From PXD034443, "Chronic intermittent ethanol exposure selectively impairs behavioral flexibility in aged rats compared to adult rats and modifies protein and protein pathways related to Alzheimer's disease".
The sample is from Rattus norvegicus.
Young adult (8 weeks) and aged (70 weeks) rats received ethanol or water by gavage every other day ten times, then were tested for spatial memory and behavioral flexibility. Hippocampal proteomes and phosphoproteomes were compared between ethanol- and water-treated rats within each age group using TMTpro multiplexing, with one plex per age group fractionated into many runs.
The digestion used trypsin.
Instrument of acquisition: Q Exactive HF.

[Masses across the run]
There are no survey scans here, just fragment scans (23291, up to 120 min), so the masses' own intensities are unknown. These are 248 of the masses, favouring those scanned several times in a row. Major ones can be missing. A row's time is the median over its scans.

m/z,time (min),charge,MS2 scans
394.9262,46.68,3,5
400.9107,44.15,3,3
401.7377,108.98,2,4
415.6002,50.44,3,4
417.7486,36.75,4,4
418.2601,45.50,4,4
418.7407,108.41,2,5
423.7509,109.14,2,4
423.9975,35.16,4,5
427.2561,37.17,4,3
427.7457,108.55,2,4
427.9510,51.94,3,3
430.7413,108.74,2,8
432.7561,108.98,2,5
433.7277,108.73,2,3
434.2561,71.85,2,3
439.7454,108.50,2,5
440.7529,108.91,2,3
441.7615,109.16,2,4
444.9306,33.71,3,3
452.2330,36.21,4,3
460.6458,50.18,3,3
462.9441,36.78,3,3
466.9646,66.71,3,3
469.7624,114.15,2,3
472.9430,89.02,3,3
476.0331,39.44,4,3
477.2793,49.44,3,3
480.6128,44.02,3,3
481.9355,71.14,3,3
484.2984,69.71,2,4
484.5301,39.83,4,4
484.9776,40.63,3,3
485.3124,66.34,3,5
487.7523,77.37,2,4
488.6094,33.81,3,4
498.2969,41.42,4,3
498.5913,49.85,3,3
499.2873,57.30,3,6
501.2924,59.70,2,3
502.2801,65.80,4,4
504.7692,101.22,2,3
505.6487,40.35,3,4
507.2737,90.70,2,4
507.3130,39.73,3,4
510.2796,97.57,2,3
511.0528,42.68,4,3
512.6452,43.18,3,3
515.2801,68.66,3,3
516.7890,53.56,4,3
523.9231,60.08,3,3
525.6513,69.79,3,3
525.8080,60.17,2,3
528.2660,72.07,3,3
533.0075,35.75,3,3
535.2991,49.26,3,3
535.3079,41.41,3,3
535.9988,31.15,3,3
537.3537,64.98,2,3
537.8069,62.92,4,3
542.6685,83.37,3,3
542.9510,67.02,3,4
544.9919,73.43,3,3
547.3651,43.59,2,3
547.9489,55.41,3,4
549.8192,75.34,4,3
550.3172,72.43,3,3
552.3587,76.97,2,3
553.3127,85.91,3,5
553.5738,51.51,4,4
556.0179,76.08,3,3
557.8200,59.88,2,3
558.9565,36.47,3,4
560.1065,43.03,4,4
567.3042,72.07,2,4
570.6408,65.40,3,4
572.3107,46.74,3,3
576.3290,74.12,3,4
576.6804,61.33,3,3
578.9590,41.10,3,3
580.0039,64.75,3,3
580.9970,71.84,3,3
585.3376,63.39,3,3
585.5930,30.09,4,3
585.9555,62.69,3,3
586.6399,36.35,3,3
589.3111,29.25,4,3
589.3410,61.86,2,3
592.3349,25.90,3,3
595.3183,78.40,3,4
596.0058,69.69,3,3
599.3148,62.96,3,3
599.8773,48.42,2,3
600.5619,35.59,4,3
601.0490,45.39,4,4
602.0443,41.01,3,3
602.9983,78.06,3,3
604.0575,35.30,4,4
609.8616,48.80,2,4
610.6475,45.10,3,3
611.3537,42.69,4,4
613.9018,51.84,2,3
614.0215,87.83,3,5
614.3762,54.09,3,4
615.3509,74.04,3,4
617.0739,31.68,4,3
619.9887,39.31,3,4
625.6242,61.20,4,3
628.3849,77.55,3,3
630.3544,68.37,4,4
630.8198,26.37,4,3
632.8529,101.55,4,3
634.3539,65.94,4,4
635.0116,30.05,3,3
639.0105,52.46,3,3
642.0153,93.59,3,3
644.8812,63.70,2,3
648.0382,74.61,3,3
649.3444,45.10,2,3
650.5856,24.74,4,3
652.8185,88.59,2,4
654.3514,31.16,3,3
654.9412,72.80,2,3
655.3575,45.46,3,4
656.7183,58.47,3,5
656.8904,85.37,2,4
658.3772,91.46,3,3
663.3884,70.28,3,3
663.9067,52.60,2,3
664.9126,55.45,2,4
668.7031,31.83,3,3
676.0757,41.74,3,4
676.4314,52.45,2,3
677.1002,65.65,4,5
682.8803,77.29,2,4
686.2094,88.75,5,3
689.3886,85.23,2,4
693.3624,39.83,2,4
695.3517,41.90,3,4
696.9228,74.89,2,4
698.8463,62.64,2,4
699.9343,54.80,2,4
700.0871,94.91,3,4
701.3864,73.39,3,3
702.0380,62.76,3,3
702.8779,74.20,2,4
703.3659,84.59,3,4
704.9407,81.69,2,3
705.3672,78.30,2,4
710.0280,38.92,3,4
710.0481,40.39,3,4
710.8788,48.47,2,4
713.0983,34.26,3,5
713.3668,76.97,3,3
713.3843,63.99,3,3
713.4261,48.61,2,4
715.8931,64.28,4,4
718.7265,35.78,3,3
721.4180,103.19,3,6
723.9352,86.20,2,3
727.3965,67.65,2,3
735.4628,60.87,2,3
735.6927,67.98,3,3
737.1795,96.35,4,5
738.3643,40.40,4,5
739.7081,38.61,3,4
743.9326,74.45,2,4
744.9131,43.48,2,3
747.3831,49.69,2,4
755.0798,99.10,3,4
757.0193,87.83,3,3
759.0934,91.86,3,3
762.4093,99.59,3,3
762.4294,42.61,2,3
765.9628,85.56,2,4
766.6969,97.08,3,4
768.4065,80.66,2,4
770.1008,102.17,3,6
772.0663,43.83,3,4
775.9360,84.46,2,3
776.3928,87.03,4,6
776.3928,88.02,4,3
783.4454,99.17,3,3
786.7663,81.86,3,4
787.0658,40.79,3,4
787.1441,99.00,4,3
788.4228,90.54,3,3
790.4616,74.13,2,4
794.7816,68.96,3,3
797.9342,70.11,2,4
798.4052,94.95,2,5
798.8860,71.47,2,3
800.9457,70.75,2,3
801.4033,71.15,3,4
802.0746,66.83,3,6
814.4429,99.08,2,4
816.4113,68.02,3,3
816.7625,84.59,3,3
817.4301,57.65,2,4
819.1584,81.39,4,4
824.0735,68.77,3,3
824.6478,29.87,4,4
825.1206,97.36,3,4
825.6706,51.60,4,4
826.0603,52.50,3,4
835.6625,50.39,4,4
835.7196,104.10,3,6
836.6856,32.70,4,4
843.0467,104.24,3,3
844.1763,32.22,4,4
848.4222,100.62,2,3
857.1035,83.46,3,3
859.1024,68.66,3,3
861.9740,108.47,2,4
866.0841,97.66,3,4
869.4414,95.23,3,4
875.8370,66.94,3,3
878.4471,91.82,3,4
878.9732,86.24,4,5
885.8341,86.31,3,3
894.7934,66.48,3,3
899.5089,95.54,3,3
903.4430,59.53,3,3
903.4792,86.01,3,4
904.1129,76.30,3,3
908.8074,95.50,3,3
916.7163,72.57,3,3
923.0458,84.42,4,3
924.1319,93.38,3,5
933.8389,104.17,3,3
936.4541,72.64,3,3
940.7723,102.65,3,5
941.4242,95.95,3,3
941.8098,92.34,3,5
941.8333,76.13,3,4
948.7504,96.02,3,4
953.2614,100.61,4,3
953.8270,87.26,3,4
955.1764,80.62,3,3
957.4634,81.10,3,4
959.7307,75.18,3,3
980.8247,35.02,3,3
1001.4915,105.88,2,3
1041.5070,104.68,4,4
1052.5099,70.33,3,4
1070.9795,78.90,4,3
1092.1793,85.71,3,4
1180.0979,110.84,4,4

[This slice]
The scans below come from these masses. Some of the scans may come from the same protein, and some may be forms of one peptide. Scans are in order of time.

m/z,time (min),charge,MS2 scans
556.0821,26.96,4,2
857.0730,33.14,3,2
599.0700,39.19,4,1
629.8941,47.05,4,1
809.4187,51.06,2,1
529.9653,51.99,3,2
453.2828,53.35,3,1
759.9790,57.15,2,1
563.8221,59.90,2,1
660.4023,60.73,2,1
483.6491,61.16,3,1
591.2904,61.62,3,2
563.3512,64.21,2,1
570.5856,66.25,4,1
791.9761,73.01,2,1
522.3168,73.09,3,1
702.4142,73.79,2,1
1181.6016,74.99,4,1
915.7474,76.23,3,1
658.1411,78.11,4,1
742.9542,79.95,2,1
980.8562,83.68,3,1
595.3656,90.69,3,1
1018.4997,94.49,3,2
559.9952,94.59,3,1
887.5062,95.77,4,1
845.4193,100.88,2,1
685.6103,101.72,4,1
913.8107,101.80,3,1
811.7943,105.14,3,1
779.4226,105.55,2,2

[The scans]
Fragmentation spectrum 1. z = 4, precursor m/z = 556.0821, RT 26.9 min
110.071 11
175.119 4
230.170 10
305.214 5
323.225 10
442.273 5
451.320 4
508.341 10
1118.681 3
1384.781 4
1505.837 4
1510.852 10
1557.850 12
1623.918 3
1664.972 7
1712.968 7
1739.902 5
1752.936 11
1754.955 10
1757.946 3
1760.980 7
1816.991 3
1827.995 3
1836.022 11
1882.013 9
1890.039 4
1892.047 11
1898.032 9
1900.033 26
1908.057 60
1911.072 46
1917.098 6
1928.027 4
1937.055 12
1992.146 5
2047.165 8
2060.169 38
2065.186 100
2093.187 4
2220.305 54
Hits: unidentified

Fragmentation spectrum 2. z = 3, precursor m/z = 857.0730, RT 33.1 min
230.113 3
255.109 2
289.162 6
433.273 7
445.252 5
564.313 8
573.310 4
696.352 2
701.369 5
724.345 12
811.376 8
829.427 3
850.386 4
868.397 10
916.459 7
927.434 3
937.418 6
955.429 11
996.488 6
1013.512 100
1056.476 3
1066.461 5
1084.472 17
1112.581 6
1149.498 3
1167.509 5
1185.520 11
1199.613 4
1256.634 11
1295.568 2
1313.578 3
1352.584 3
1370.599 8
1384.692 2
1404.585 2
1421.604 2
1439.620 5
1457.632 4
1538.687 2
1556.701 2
Hits:
  (tmtpro)-QMC(cam)SGSETQGSVPSQQQGVGGR	99%
Protein: Regulator of G-protein signaling 20 (Rgs20, A0A8I6GBE3)
Labelled peaks: 230.113 is TQ internal | 289.162 is y3 | 433.273 is b1 | 445.252 is y5 | 564.313 is b2 | 573.310 is y6 | 696.352 is a3 | 701.369 is y7 | 724.345 is b3 | 811.376 is b4 | 829.427 is y8 | 850.386 is b5-18 | 868.397 is b5 | 916.459 is y9 | 927.434 is a6 | 937.418 is b6-18 | 955.429 is b6 | 996.488 is y10-17 | 1013.512 is y10 | 1056.476 is a7 | 1066.461 is b7-18 | 1084.472 is b7 | 1112.581 is y11 | 1167.509 is b8-18 | 1185.520 is b8 | 1199.613 is y12 | 1256.634 is y13 | 1295.568 is b9-18 | 1313.578 is b9 | 1352.584 is b10-18 | 1370.599 is b10 | 1384.692 is y14 | 1439.620 is b11-18 | 1457.632 is b11 | 1538.687 is b12-18 | 1556.701 is b12

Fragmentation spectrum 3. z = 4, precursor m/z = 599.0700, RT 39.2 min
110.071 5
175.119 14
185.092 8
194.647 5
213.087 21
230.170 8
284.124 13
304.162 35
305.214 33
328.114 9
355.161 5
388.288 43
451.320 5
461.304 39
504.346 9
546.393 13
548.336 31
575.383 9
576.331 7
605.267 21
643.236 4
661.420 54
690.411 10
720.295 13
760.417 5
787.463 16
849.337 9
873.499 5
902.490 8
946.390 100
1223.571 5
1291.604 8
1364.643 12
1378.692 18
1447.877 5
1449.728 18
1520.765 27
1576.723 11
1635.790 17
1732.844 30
Hits:
  IK(tmtpro)DPDAAK(tmtpro)PEDWDER	99%
Protein: Calreticulin (Calr, P18418)
Labelled peaks: 175.119 is y1 | 185.092 is DP-28 internal | 213.087 is DP internal | 284.124 is PDA internal | 304.162 is y2 | 305.214 is tag ion | 328.114 is DPD internal | 355.161 is PDAA internal | 504.346 is AK(tmtpro) internal | 546.393 is b2 | 548.336 is K(tmtpro)D internal | 575.383 is AAK(tmtpro) internal | 605.267 is y4 | 643.236 is PEDWD internal | 661.420 is b3 | 690.411 is DAAK(tmtpro) internal | 720.295 is y5 | 760.417 is K(tmtpro)DPD internal | 787.463 is PDAAK(tmtpro) internal | 849.337 is y6 | 873.499 is b5 | 946.390 is y7 | 1378.692 is y8 | 1447.877 is b8 | 1449.728 is y9 | 1520.765 is y10 | 1635.790 is y11 | 1732.844 is y12

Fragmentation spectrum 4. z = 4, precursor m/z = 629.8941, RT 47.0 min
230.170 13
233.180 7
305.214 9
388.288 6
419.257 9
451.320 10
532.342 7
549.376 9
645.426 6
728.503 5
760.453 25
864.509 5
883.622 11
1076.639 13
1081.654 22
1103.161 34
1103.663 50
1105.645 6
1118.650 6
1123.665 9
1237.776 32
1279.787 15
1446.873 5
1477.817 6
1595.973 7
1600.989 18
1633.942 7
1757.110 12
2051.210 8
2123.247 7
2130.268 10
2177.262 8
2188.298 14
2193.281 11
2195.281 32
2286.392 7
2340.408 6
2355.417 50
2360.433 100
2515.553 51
Hits:
  (tmtpro)-NILDSK(tmtpro)PAAN(deam)K(tmtpro)K(tmtpro)	90%
Protein: Coronin (Coro1c, A6J220)
Labelled peaks: 305.214 is tag ion | 419.257 is b1 | 451.320 is y1 | 532.342 is b2 | 645.426 is b3 | 760.453 is b4 | 883.622 is y2 | 1237.776 is y6 | 1279.787 is b6 | 1633.942 is b10 | 1757.110 is y8

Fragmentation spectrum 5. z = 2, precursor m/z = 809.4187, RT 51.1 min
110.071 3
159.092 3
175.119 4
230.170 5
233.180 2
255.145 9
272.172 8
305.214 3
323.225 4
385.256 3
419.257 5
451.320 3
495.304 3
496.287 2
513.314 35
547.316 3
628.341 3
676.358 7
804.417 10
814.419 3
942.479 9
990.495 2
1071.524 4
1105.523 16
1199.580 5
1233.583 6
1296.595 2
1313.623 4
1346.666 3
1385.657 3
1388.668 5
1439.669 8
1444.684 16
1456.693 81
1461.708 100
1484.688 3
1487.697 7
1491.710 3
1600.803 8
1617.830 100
Hits:
  (tmtpro)-NQEQWDQLPR	99%
Protein: Ubiquitin conjugation factor E4 (Ube4b, A0A8I6GAW9)
Labelled peaks: 159.092 is Imm-W | 175.119 is y1 | 255.145 is y2-17 | 272.172 is y2 | 305.214 is tag ion | 385.256 is y3 | 419.257 is b1 | 495.304 is y4-18 | 496.287 is y4-17 | 513.314 is y4 | 547.316 is b2 | 628.341 is y5 | 676.358 is b3 | 804.417 is b4 | 814.419 is y6 | 942.479 is y7 | 990.495 is b5 | 1071.524 is y8 | 1105.523 is b6 | 1199.580 is y9 | 1233.583 is b7 | 1346.666 is b8 | 1617.830 is parent

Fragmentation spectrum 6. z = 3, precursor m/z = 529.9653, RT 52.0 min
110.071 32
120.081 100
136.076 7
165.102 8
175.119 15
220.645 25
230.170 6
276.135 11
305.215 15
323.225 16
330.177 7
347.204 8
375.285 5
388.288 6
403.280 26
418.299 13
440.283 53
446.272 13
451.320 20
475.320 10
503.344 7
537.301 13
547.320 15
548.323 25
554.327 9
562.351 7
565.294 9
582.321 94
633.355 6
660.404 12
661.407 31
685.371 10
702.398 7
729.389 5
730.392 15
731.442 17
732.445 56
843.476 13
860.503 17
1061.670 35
Hits:
  (tmtpro)-YNFQALTVTAR	99%
Protein: Contactin associated protein 2 (Cntnap2, A0A8I6GH02)
Labelled peaks: 120.081 is Imm-F | 136.076 is Imm-Y | 165.102 is y3-18^2 | 175.119 is y1 | 276.135 is FQ internal | 305.215 is tag ion | 330.177 is y3-17 | 347.204 is y3 | 440.283 is a1 | 446.272 is y4 | 547.320 is y5 | 554.327 is a2 | 565.294 is b2-17 | 582.321 is b2 | 660.404 is y6 | 729.389 is b3 | 731.442 is y7

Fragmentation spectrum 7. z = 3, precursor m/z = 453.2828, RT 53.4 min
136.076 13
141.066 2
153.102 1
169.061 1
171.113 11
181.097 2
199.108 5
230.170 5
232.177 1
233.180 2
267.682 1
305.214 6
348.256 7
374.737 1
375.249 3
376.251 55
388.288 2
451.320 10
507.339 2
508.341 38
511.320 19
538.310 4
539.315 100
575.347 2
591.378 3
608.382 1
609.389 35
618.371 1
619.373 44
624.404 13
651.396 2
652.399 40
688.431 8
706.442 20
Hits:
  (tmtpro)-AYLPTGK(tmtpro)	99%
Protein: Ubiquitin-like-conjugating enzyme ATG3 (Atg3, Q6AZ50)
Labelled peaks: 136.076 is Imm-Y | 171.113 is PT-28 internal | 181.097 is PT-18 internal | 199.108 is PT internal | 305.214 is tag ion | 348.256 is a1 | 376.251 is b1 | 451.320 is y1 | 508.341 is y2 | 511.320 is a2 | 539.315 is b2 | 591.378 is y3-18 | 609.389 is y3 | 624.404 is a3 | 652.399 is b3 | 688.431 is y4-18 | 706.442 is y4

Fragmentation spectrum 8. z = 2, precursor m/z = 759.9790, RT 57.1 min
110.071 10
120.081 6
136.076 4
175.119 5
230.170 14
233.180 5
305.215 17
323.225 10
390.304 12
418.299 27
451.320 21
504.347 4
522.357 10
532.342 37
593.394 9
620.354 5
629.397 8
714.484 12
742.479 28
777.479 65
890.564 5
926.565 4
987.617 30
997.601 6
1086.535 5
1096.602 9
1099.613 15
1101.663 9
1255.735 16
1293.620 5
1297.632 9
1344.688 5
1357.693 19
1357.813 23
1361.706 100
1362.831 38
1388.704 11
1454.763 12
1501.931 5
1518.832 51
Hits:
  (tmtpro)-LNPLP(ox)AAAK(tmtpro)	75%
Protein: MIA SH3 domain ER export factor 3 (Mia3, A0ABK0LMS4), if the peptide is right
Labelled peaks: 305.215 is tag ion | 390.304 is a1 | 418.299 is b1 | 451.320 is y1 | 504.347 is a2 | 522.357 is y2 | 532.342 is b2 | 593.394 is y3 | 629.397 is b3 | 714.484 is a4 | 742.479 is b4 | 777.479 is y5 | 890.564 is y6 | 926.565 is b6 | 987.617 is y7 | 997.601 is b7 | 1101.663 is y8

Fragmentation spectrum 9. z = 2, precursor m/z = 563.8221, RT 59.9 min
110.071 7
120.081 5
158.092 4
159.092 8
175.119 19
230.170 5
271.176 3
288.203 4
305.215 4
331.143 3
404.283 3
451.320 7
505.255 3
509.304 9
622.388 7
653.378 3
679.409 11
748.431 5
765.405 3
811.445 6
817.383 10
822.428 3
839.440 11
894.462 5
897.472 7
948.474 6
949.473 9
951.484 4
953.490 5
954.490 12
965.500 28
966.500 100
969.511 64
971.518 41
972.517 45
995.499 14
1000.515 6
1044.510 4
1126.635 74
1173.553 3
Hits:
  (tmtpro)-GFLGC(cam)IR	90%
Protein: Contactin associated protein 2 (Cntnap2, A0A8I6GH02) (or a close relative)
Labelled peaks: 120.081 is Imm-F | 158.092 is y1-17 | 175.119 is y1 | 271.176 is y2-17 | 288.203 is y2 | 305.215 is tag ion | 505.255 is y4 | 509.304 is b2 | 622.388 is b3 | 679.409 is b4 | 765.405 is y6 | 811.445 is a5 | 839.440 is b5 | 1126.635 is parent

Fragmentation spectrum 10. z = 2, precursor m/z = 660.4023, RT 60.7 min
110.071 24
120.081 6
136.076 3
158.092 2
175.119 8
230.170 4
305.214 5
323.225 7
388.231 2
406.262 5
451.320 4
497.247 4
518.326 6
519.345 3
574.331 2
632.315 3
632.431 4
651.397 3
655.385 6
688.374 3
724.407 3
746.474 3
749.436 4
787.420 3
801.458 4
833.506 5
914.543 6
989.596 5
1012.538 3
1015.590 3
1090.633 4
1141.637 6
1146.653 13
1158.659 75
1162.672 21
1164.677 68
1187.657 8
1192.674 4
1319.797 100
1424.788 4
Hits:
  (tmtpro)-TLLNSVGVGR	90%
Protein: Metal cation symporter ZIP14 (Slc39a14, A0A8I6ABU1)
Labelled peaks: 158.092 is y1-17 | 175.119 is y1 | 305.214 is tag ion | 388.231 is y4 | 406.262 is b1 | 519.345 is b2 | 574.331 is y6 | 632.431 is b3 | 651.397 is parent-18^2 | 688.374 is y7 | 746.474 is b4 | 801.458 is y8 | 833.506 is b5 | 914.543 is y9 | 989.596 is b7 | 1319.797 is parent

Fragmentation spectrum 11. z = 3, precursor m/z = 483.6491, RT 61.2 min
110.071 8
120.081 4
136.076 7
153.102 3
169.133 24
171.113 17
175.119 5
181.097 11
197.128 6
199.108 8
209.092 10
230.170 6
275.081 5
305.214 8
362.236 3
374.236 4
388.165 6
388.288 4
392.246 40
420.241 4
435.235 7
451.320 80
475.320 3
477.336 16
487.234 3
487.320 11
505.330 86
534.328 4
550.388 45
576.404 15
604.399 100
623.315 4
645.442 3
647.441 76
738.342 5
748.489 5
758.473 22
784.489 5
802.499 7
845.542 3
Hits:
  (tmtpro)-SIVPTPVK(tmtpro)	99%
Protein: Hydroxymethylglutaryl-CoA lyase, mitochondrial (Hmgcl, P97519)
Labelled peaks: 169.133 is VP-28 internal | 171.113 is PT-28 internal | 181.097 is PT-18 internal | 197.128 is VP internal | 199.108 is PT internal | 305.214 is tag ion | 392.246 is b1 | 451.320 is y1 | 477.336 is a2 | 487.320 is b2-18 | 505.330 is b2 | 550.388 is y2 | 576.404 is a3 | 604.399 is b3 | 647.441 is y3 | 748.489 is y4 | 784.489 is b5-18 | 802.499 is b5 | 845.542 is y5

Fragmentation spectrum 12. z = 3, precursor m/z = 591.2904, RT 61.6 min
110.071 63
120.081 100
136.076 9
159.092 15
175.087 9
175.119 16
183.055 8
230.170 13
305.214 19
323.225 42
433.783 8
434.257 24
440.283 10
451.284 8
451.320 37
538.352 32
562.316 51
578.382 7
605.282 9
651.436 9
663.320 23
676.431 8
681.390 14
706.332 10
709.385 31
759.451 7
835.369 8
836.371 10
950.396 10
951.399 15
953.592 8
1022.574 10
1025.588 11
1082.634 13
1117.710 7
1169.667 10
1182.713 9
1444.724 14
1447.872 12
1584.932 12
Hits:
  (tmtpro)-EQFLDGDAW(ox)TNR	70%
Protein: Calreticulin (Calr, P18418), if the peptide is right
Labelled peaks: 120.081 is Imm-F | 159.092 is Imm-W | 175.119 is y1 | 305.214 is tag ion | 434.257 is b1 | 562.316 is b2 | 663.320 is y5 | 681.390 is a3 | 709.385 is b3 | 835.369 is y7 | 950.396 is y8

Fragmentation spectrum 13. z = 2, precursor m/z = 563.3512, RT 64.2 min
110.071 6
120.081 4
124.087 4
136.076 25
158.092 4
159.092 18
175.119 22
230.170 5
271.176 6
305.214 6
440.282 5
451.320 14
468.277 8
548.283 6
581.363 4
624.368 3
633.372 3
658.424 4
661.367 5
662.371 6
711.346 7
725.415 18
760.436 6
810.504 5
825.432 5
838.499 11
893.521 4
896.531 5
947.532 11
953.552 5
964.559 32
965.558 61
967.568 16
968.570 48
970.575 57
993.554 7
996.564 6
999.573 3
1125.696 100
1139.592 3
Hits:
  (tmtpro)-YISGILR	50%
  (tmtpro)-YISGLLR	50%
Protein: Phosphorylase b kinase regulatory subunit alpha, skeletal muscle isoform (Phka1, Q64649)
Labelled peaks, taking the likeliest candidate: 136.076 is Imm-Y | 158.092 is y1-17 | 175.119 is y1 | 271.176 is y2-17 | 305.214 is tag ion | 440.282 is a1 | 468.277 is b1 | 581.363 is b2 | 658.424 is y6 | 725.415 is b4 | 810.504 is a5 | 838.499 is b5 | 1125.696 is parent

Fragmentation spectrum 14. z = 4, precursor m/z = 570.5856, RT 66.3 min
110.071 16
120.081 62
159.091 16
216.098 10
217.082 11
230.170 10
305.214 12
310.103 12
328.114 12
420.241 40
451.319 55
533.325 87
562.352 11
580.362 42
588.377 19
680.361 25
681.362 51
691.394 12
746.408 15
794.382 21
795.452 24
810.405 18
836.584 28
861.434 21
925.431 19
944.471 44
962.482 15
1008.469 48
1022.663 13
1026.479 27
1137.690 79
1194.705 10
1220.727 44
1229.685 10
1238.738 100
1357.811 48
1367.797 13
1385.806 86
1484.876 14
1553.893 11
Hits:
  (tmtpro)-VK(tmtpro)WDTFVSQEK(tmtpro)	99%
Protein: Adenylate kinase 5 (Ak5, A0A8I6GL77)
Labelled peaks: 120.081 is Imm-F | 159.091 is Imm-W | 216.098 is SQ internal | 217.082 is DT internal | 305.214 is tag ion | 451.319 is y1 | 562.352 is y2-18 | 580.362 is y2 | 691.394 is y3-17 | 795.452 is y4 | 836.584 is b2 | 1022.663 is b3 | 1137.690 is b4 | 1220.727 is b5-18 | 1238.738 is b5 | 1357.811 is a6 | 1367.797 is b6-18 | 1385.806 is b6 | 1484.876 is b7 | 1553.893 is b8-18

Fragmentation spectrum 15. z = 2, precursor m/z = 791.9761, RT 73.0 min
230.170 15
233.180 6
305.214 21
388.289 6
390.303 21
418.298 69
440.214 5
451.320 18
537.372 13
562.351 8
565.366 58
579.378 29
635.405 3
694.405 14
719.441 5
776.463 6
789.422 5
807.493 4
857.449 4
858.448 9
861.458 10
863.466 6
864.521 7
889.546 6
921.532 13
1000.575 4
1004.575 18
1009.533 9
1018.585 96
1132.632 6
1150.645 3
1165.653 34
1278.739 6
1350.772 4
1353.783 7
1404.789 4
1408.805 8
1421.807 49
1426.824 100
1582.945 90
Hits:
  (tmtpro)-LFPGGLDQK(tmtpro)	99%
Protein: Calreticulin (Calr, P18418)
Labelled peaks: 305.214 is tag ion | 390.303 is a1 | 418.298 is b1 | 440.214 is PGGLD internal | 451.320 is y1 | 537.372 is a2 | 562.351 is y2-17 | 565.366 is b2 | 579.378 is y2 | 694.405 is y3 | 719.441 is b4 | 776.463 is b5 | 807.493 is y4 | 889.546 is b6 | 921.532 is y6 | 1000.575 is y7-18 | 1004.575 is b7 | 1018.585 is y7 | 1132.632 is b8 | 1165.653 is y8 | 1582.945 is parent

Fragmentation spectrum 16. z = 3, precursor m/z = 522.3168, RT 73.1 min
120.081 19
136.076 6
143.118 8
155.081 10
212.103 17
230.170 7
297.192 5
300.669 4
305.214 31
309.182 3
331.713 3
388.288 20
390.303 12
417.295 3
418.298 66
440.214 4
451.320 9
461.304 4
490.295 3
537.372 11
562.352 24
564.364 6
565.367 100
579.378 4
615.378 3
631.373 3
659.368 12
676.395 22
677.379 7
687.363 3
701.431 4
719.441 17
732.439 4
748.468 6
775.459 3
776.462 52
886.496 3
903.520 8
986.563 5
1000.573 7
Compared with scan 15, this peptide measures about 18.01 Da lighter. Shared peaks include that scan's b1, b2, b4, b5, y1 and y2. Shifted by that mass: scan 15's b7 to 986.563, y3 to 676.395, y6 to 903.520, y7 to 1000.573.
Hits:
  (tmtpro)-LFPGGLD(-h2o)QK(tmtpro)	90%
Protein: Calreticulin (Calr, P18418)
Labelled peaks: 120.081 is Imm-F | 155.081 is PG internal | 212.103 is PGG internal | 305.214 is tag ion | 390.303 is a1 | 418.298 is b1 | 451.320 is y1 | 537.372 is a2 | 562.352 is y2-17 | 565.367 is b2 | 579.378 is y2 | 659.368 is y3-17 | 676.395 is y3 | 701.431 is b4-18 | 719.441 is b4 | 748.468 is a5 | 776.462 is b5 | 886.496 is y6-17 | 903.520 is y6 | 986.563 is b7 | 1000.573 is y7

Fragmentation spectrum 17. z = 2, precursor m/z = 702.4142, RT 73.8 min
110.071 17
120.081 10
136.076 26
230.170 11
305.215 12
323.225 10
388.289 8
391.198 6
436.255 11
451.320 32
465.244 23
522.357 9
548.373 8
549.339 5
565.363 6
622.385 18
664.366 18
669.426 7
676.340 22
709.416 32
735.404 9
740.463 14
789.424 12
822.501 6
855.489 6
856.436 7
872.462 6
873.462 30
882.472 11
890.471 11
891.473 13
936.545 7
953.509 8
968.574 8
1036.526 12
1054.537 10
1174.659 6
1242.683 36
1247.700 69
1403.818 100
Hits:
  (tmtpro)-MLDAFAK(tmtpro)	99%
Protein: Peroxisomal carnitine O-octanoyltransferase (Crot, P11466)
Labelled peaks: 120.081 is Imm-F | 305.215 is tag ion | 436.255 is b1 | 451.320 is y1 | 522.357 is y2 | 549.339 is b2 | 664.366 is b3 | 669.426 is y3 | 735.404 is b4 | 740.463 is y4 | 855.489 is y5 | 882.472 is b5 | 953.509 is b6 | 968.574 is y6 | 1403.818 is parent
Likely also present: (tmtpro)-C(cam)PNLTYLNLSGNK(tmtpro)/3 at m/z 701.39, with 565.363 is y2 | 622.385 is y3 | 676.340 is b3 | 709.416 is y4 | 789.424 is b4 | 822.501 is y5 | 890.471 is b5 | 936.545 is y6

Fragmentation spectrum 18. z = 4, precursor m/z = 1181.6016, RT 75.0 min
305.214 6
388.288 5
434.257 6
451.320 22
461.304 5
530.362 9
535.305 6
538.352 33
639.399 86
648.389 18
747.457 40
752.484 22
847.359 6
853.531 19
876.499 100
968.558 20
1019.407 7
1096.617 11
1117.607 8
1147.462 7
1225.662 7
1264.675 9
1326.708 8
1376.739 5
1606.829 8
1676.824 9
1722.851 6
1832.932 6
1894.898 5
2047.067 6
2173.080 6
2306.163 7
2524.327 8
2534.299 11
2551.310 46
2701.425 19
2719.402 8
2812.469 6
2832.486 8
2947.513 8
Hits:
  (tmtpro)-ETLVEPGSFSQQNGDQPK(tmtpro)PALDTGYETEQDTITSK(tmtpro)	99%
Protein: Semaphorin-4D (Sema4d, A0A8I6G5Q1)
Labelled peaks: 305.214 is tag ion | 434.257 is b1 | 451.320 is y1 | 530.362 is PK(tmtpro) internal | 535.305 is b2 | 538.352 is y2 | 639.399 is y3 | 648.389 is b3 | 747.457 is b4 | 752.484 is y4 | 853.531 is y5 | 876.499 is b5 | 968.558 is y6 | 1096.617 is y7 | 1117.607 is b8 | 1225.662 is y8 | 1264.675 is b9 | 1326.708 is y9 | 2173.080 is y17 | 2534.299 is b18-17 | 2551.310 is b18 | 2701.425 is b20-18 | 2719.402 is b20 | 2812.469 is y20-18 | 2832.486 is b21 | 2947.513 is b22

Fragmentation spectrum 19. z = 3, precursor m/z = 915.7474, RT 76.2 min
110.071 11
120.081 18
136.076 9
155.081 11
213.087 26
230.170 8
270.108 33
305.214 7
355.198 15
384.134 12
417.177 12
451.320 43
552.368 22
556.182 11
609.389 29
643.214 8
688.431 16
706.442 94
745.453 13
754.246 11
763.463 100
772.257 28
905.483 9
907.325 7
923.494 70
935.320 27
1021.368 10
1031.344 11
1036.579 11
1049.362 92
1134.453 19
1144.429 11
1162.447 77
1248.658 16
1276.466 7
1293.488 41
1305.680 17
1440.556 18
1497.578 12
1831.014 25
Hits:
  DMHGDSEYNIMFGPDIC(cam)GPGTK(tmtpro)	99%
Protein: Calreticulin (Calr, P18418)
Labelled peaks: 110.071 is Imm-H | 120.081 is Imm-F | 136.076 is Imm-Y | 155.081 is GP internal | 213.087 is PD internal | 270.108 is GPD internal | 305.214 is tag ion | 384.134 is b3 | 417.177 is FGPD internal | 451.320 is y1 | 552.368 is y2 | 556.182 is b5 | 609.389 is y3 | 643.214 is b6 | 688.431 is y4-18 | 706.442 is y4 | 745.453 is y5-18 | 754.246 is b7-18 | 763.463 is y5 | 772.257 is b7 | 905.483 is y6-18 | 907.325 is a8 | 923.494 is y6 | 935.320 is b8 | 1021.368 is a9 | 1031.344 is b9-18 | 1036.579 is y7 | 1049.362 is b9 | 1134.453 is a10 | 1144.429 is b10-18 | 1162.447 is b10 | 1248.658 is y9 | 1276.466 is b11-17 | 1293.488 is b11 | 1305.680 is y10 | 1440.556 is b12 | 1497.578 is b13

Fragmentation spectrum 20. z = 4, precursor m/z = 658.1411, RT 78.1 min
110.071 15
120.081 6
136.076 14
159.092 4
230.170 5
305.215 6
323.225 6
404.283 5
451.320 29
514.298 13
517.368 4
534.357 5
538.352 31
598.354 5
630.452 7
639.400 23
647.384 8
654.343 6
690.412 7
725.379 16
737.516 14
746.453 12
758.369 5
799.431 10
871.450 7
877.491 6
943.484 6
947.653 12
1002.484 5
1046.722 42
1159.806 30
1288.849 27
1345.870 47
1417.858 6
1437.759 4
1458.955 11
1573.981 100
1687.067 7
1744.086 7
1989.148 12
Hits:
  (tmtpro)-K(tmtpro)PLVLEGLDLGSC(cam)TSK(tmtpro)	99%
Protein: tRNA-yW synthesizing protein 5 (Tyw5, D3ZY75)
Labelled peaks: 305.215 is tag ion | 451.320 is y1 | 538.352 is y2 | 639.400 is y3 | 737.516 is b1 | 799.431 is y4 | 943.484 is y6 | 947.653 is b3 | 1046.722 is b4 | 1159.806 is b5 | 1288.849 is b6 | 1345.870 is b7 | 1458.955 is b8 | 1573.981 is b9 | 1687.067 is b10 | 1744.086 is b11

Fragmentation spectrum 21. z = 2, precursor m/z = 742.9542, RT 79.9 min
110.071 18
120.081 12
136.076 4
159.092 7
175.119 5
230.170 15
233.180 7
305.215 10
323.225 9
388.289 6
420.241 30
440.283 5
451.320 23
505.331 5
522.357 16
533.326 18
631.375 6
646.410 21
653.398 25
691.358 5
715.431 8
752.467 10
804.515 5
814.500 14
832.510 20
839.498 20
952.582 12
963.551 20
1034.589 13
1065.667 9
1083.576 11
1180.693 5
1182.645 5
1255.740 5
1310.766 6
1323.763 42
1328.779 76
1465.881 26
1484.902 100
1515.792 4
Hits:
  (tmtpro)-DILSVMAK(tmtpro)	99%
Protein: a variant or close relative of Phosphorylase b kinase regulatory subunit alpha, skeletal muscle isoform (Phka1, Q64649)
Labelled peaks: 305.215 is tag ion | 420.241 is b1 | 451.320 is y1 | 505.331 is a2 | 522.357 is y2 | 533.326 is b2 | 646.410 is b3 | 653.398 is y3 | 715.431 is b4-18 | 752.467 is y4 | 804.515 is a5 | 814.500 is b5-18 | 832.510 is b5 | 839.498 is y5 | 952.582 is y6 | 963.551 is b6 | 1034.589 is b7 | 1065.667 is y7 | 1484.902 is parent

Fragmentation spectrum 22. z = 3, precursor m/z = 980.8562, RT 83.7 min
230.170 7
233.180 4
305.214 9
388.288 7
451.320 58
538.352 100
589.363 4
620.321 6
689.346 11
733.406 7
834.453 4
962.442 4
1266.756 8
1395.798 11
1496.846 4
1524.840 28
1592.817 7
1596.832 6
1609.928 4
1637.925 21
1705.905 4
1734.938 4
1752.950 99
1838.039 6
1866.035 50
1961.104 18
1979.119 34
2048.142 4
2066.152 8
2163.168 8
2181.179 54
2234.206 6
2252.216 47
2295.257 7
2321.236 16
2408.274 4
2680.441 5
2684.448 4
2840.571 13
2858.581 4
Hits: no reliable match

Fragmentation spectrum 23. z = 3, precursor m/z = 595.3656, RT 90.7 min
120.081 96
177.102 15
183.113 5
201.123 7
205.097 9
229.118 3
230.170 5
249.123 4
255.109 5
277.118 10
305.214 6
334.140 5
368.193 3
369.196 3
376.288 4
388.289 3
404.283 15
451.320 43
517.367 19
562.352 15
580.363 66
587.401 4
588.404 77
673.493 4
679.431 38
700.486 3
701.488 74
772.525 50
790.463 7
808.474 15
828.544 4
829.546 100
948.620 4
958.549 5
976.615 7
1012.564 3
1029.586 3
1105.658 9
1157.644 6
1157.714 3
Hits:
  (tmtpro)-VLALAGFEVEK(tmtpro)	99%
Protein: Protein LZIC (Lzic, Q5PQN7)
Labelled peaks: 120.081 is Imm-F | 177.102 is GF-28 internal | 201.123 is EV-28 internal | 205.097 is GF internal | 229.118 is EV internal | 249.123 is FE-28 internal | 277.118 is FE internal | 305.214 is tag ion | 334.140 is GFE internal | 376.288 is a1 | 404.283 is b1 | 451.320 is y1 | 517.367 is b2 | 562.352 is y2-18 | 580.363 is y2 | 588.404 is b3 | 673.493 is a4 | 679.431 is y3 | 701.488 is b4 | 772.525 is b5 | 790.463 is y4-18 | 808.474 is y4 | 829.546 is b6 | 948.620 is a7 | 976.615 is b7 | 1012.564 is y6 | 1105.658 is b8

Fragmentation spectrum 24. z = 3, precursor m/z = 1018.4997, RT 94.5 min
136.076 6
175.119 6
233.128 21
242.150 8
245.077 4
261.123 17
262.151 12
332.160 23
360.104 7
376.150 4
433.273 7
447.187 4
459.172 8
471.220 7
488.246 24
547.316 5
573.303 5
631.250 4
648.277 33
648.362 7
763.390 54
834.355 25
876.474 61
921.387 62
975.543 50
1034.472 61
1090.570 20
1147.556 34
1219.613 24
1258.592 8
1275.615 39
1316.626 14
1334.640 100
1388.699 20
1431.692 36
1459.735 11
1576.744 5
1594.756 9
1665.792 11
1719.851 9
Hits:
  (tmtpro)-QNTDIVDEDPYAIQIISWC(cam)PESR	99%
Protein: Syntaxin-binding protein 5 (Stxbp5, Q9WU70)
Labelled peaks: 136.076 is Imm-Y | 175.119 is y1 | 233.128 is PY-28 internal | 242.150 is IQ internal | 245.077 is DE internal | 261.123 is PY internal | 262.151 is y2 | 332.160 is PYA internal | 360.104 is DED internal | 376.150 is DPY internal | 433.273 is b1 | 447.187 is DPYA internal | 459.172 is VDED internal | 471.220 is y4-17 | 488.246 is y4 | 547.316 is b2 | 573.303 is PYAIQ internal | 631.250 is y5-17 | 648.277 is y5 | 648.362 is b3 | 763.390 is b4 | 834.355 is y6 | 876.474 is b5 | 921.387 is y7 | 975.543 is b6 | 1034.472 is y8 | 1090.570 is b7 | 1147.556 is y9 | 1219.613 is b8 | 1258.592 is y10-17 | 1275.615 is y10 | 1316.626 is b9-18 | 1334.640 is b9 | 1388.699 is y11 | 1431.692 is b10 | 1459.735 is y12 | 1576.744 is b11-18 | 1594.756 is b11 | 1665.792 is b12 | 1719.851 is y14

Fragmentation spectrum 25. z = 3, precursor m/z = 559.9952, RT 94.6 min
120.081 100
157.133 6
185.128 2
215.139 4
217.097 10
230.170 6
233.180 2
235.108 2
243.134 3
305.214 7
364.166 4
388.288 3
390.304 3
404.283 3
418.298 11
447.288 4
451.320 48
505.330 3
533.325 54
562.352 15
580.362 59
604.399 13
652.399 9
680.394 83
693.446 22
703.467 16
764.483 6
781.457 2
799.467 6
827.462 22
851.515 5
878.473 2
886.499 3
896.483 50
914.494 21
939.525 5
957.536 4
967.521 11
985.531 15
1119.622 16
Hits:
  (tmtpro)-IDFFSALEK(tmtpro)	99%
Protein: protein-serine/threonine phosphatase (Ssh2, A0ABK0L091)
Labelled peaks: 120.081 is Imm-F | 157.133 is AL-28 internal | 185.128 is AL internal | 215.139 is LE-28 internal | 217.097 is FS-18 internal | 235.108 is FS internal | 243.134 is LE internal | 305.214 is tag ion | 390.304 is a1 | 418.298 is b1 | 451.320 is y1 | 505.330 is a2 | 533.325 is b2 | 562.352 is y2-18 | 580.362 is y2 | 652.399 is a3 | 680.394 is b3 | 693.446 is y3 | 764.483 is y4 | 799.467 is a4 | 827.462 is b4 | 851.515 is y5 | 886.499 is a5 | 896.483 is b5-18 | 914.494 is b5 | 957.536 is a6 | 967.521 is b6-18 | 985.531 is b6

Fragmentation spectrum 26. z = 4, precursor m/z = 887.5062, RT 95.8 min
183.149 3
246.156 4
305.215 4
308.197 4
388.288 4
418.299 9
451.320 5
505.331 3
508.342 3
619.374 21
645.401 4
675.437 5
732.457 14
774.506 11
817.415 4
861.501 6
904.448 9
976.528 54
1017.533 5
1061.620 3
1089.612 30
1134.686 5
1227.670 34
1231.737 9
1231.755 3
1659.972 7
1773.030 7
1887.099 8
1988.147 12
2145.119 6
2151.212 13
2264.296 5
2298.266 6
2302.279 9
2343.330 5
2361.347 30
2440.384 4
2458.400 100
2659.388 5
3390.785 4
Hits:
  (tmtpro)-ISNIEDLPPLYTLNK(tmtpro)PLLSGISNAEAR	99%
Protein: Double-stranded RNA-specific editase 1 (Adarb1, P51400)
Labelled peaks: 246.156 is y2 | 305.215 is tag ion | 308.197 is LPP internal | 418.299 is b1 | 505.331 is b2 | 619.374 is b3 | 732.457 is b4 | 817.415 is y8 | 861.501 is b5 | 904.448 is y9 | 976.528 is b6 | 1017.533 is y10 | 1061.620 is a7 | 1089.612 is b7 | 1227.670 is y12 | 1659.972 is y13 | 1887.099 is y15 | 1988.147 is y16 | 2151.212 is y17 | 2264.296 is y18 | 2343.330 is y19-18 | 2361.347 is y19 | 2440.384 is y20-18 | 2458.400 is y20

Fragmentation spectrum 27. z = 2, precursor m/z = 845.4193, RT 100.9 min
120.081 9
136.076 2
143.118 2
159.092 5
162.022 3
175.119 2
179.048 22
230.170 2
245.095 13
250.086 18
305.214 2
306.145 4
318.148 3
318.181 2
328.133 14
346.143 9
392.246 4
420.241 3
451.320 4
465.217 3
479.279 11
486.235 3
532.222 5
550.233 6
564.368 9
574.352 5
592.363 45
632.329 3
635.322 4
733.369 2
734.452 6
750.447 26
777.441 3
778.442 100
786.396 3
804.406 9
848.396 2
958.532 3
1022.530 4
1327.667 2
Hits:
  (tmtpro)-SSLWPM(ox)TFGLAC(cam)	90%
  (tmtpro)-SSLWP(ox)MTFGLAC(cam)	5%
Protein: NADH dehydrogenase [ubiquinone] iron-sulfur protein 7, mitochondrial (Ndufs7, F7ELE5)
Labelled peaks, taking the likeliest candidate: 120.081 is Imm-F | 159.092 is Imm-W | 179.048 is y1 | 245.095 is PM(ox) internal | 250.086 is y2 | 305.214 is tag ion | 306.145 is TFG internal | 318.181 is FGL internal | 328.133 is PM(ox)T-18 internal | 346.143 is PM(ox)T internal | 392.246 is b1 | 479.279 is b2 | 532.222 is WPM(ox)T internal | 550.233 is PM(ox)TFG internal | 564.368 is a3 | 574.352 is b3-18 | 592.363 is b3 | 750.447 is a4 | 778.442 is b4 | 848.396 is y8-64 | 958.532 is b6-64 | 1022.530 is b6 | 1327.667 is b9

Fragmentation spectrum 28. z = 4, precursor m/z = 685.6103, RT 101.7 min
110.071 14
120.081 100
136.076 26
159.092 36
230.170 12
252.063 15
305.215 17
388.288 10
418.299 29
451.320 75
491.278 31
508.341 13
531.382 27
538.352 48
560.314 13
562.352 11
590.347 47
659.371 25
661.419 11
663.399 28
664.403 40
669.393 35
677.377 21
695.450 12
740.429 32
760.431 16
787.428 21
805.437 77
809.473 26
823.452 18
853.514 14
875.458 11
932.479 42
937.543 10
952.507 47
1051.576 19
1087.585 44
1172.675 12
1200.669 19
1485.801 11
Hits:
  (tmtpro)-N(deam)AVSQFVSSMSASADVLAMSK(tmtpro)	98%
Protein: Cytochrome b-c1 complex subunit Rieske, mitochondrial (Uqcrfs1, P20788)
Labelled peaks: 120.081 is Imm-F | 305.215 is tag ion | 451.320 is y1 | 491.278 is b2 | 538.352 is y2 | 562.352 is a3 | 590.347 is b3 | 659.371 is b4-18 | 669.393 is y3 | 677.377 is b4 | 740.429 is y4 | 787.428 is b5-18 | 805.437 is b5 | 853.514 is y5 | 952.507 is b6 | 1051.576 is b7

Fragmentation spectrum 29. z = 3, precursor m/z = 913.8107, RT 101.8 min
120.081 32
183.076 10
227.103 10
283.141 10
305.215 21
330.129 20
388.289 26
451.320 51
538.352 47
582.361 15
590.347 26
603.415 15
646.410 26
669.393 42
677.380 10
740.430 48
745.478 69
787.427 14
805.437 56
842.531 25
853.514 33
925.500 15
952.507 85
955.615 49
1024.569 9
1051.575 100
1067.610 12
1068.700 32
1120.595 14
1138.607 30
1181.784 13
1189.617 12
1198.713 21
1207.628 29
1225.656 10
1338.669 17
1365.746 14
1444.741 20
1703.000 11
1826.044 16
The same neutral mass as scan 28, in a different charge state and at about the same time. Shared peaks include that scan's b5, b6, b7, y1, y2, y3, y4 and y5.
Hits:
  (tmtpro)-N(deam)AVSQFVSSMSASADVLAMSK(tmtpro)	98%
Protein: Cytochrome b-c1 complex subunit Rieske, mitochondrial (Uqcrfs1, P20788)
Labelled peaks: 120.081 is Imm-F | 305.215 is tag ion | 451.320 is y1 | 538.352 is y2 | 590.347 is b3 | 669.393 is y3 | 677.380 is b4 | 740.430 is y4 | 787.427 is b5-18 | 805.437 is b5 | 853.514 is y5 | 952.507 is b6 | 1051.575 is b7 | 1067.610 is y7 | 1120.595 is b8-18 | 1138.607 is b8 | 1207.628 is b9-18 | 1338.669 is b10-18 | 1365.746 is y11-18

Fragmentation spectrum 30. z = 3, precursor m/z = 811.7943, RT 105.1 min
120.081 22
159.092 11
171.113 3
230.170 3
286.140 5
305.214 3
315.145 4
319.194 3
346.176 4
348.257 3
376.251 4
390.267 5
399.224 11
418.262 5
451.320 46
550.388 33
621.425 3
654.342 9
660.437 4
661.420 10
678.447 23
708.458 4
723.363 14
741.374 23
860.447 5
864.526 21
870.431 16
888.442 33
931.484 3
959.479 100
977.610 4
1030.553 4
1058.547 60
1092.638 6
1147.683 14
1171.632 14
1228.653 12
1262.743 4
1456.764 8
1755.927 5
Hits:
  (tmtpro)-AYDSFAVLGLDLWQVK(tmtpro)	99%
Protein: Calreticulin (Calr, P18418)
Labelled peaks: 120.081 is Imm-F | 159.092 is Imm-W | 171.113 is AV internal | 286.140 is GLD internal | 305.214 is tag ion | 315.145 is WQ internal | 348.257 is a1 | 376.251 is b1 | 399.224 is LGLD internal | 451.320 is y1 | 550.388 is y2 | 654.342 is b3 | 660.437 is y3-18 | 661.420 is y3-17 | 678.447 is y3 | 723.363 is b4-18 | 741.374 is b4 | 860.447 is a5 | 864.526 is y4 | 870.431 is b5-18 | 888.442 is b5 | 931.484 is a6 | 959.479 is b6 | 977.610 is y5 | 1030.553 is a7 | 1058.547 is b7 | 1092.638 is y6 | 1171.632 is b8 | 1228.653 is b9 | 1262.743 is y8 | 1456.764 is b11 | 1755.927 is b13

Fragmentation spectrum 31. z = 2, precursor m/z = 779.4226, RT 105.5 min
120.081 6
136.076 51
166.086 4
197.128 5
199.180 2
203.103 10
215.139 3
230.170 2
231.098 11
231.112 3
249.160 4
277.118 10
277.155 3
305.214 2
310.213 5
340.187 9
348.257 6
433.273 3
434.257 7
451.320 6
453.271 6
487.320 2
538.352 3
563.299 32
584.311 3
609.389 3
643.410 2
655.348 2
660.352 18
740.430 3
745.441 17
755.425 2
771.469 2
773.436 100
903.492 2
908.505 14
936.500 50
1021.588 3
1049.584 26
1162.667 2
Hits:
  (tmtpro)-EEPIYIITEF	99%
Protein: Tyrosine-protein kinase Lyn (Lyn, Q07014)
Labelled peaks: 120.081 is Imm-F | 136.076 is Imm-Y | 166.086 is y1 | 197.128 is IT-18 internal | 203.103 is TE-28 internal | 215.139 is IT internal | 231.098 is TE internal | 249.160 is IY-28 internal | 277.118 is y2-18 | 277.155 is IY internal | 305.214 is tag ion | 340.187 is EPI internal | 434.257 is b1 | 563.299 is b2 | 660.352 is b3 | 745.441 is a4 | 755.425 is b4-18 | 773.436 is b4 | 908.505 is a5 | 936.500 is b5 | 1021.588 is a6 | 1049.584 is b6 | 1162.667 is b7

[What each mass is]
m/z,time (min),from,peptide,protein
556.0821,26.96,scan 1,unlabelled,-
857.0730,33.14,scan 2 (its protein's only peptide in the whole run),(tmtpro)-QMC(cam)SGSETQGSVPSQQQGVGGR,Rgs20 (rests on one peptide)
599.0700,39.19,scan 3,IK(tmtpro)DPDAAK(tmtpro)PEDWDER,Calr
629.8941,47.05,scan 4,(tmtpro)-NILDSK(tmtpro)PAAN(deam)K(tmtpro)K(tmtpro),Coro1c
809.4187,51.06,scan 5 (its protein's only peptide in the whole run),(tmtpro)-NQEQWDQLPR,Ube4b (rests on one peptide)
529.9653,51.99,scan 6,(tmtpro)-YNFQALTVTAR,Cntnap2
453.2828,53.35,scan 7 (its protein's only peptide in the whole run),(tmtpro)-AYLPTGK(tmtpro),Atg3 (rests on one peptide)
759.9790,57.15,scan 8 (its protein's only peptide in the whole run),(tmtpro)-LNPLP(ox)AAAK(tmtpro) (uncertain),"Mia3, if the peptide is right (rests on one peptide)"
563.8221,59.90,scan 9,(tmtpro)-GFLGC(cam)IR,Cntnap2 (or a close relative)
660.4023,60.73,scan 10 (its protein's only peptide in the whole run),(tmtpro)-TLLNSVGVGR,Slc39a14 (rests on one peptide)
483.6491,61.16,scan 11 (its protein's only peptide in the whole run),(tmtpro)-SIVPTPVK(tmtpro),Hmgcl (rests on one peptide)
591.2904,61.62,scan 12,(tmtpro)-EQFLDGDAW(ox)TNR (uncertain),"Calr, if the peptide is right"
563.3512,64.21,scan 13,(tmtpro)-YISGILR (I or L uncertain),Phka1
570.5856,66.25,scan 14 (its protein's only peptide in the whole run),(tmtpro)-VK(tmtpro)WDTFVSQEK(tmtpro),Ak5 (rests on one peptide)
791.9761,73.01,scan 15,(tmtpro)-LFPGGLDQK(tmtpro),Calr
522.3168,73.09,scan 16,(tmtpro)-LFPGGLD(-h2o)QK(tmtpro),Calr
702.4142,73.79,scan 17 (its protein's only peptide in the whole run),(tmtpro)-MLDAFAK(tmtpro),Crot (rests on one peptide)
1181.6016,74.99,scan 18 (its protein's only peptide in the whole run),(tmtpro)-ETLVEPGSFSQQNGDQPK(tmtpro)PALDTGYETEQDTITSK(tmtpro),Sema4d (rests on one peptide)
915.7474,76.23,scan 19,DMHGDSEYNIMFGPDIC(cam)GPGTK(tmtpro),Calr
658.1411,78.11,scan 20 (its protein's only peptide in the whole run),(tmtpro)-K(tmtpro)PLVLEGLDLGSC(cam)TSK(tmtpro),Tyw5 (rests on one peptide)
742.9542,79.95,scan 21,(tmtpro)-DILSVMAK(tmtpro),a variant or close relative of Phka1
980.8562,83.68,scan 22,unlabelled,-
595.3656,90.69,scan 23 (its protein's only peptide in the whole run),(tmtpro)-VLALAGFEVEK(tmtpro),Lzic (rests on one peptide)
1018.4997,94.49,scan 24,(tmtpro)-QNTDIVDEDPYAIQIISWC(cam)PESR,Stxbp5
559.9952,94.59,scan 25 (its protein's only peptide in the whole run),(tmtpro)-IDFFSALEK(tmtpro),Ssh2 (rests on one peptide)
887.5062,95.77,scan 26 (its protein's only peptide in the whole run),(tmtpro)-ISNIEDLPPLYTLNK(tmtpro)PLLSGISNAEAR,Adarb1 (rests on one peptide)
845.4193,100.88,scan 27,(tmtpro)-SSLWPM(ox)TFGLAC(cam) (site uncertain),Ndufs7
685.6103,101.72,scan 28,(tmtpro)-N(deam)AVSQFVSSMSASADVLAMSK(tmtpro),Uqcrfs1
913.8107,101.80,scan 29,(tmtpro)-N(deam)AVSQFVSSMSASADVLAMSK(tmtpro),Uqcrfs1
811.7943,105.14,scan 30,(tmtpro)-AYDSFAVLGLDLWQVK(tmtpro),Calr
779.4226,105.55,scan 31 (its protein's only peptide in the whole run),(tmtpro)-EEPIYIITEF,Lyn (rests on one peptide)

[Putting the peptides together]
- Scans 3, 15, 16, 19 and 30: 4 peptides of Calreticulin (Calr, P18418). These scans cover residues 112-142, 208-222 and 307-322 of its 416 residues. Scan 12 may belong here too.
- Scans 6 and 9: 2 peptides of Contactin associated protein 2 (Cntnap2, A0A8I6GH02). These scans cover residues 932-938 and 1017-1027 of its 1332 residues. 1 of the peptides could also come from a close relative.
- Scans 13 and 21: 2 peptides of Phosphorylase b kinase regulatory subunit alpha, skeletal muscle isoform (Phka1, Q64649) or of its close relatives.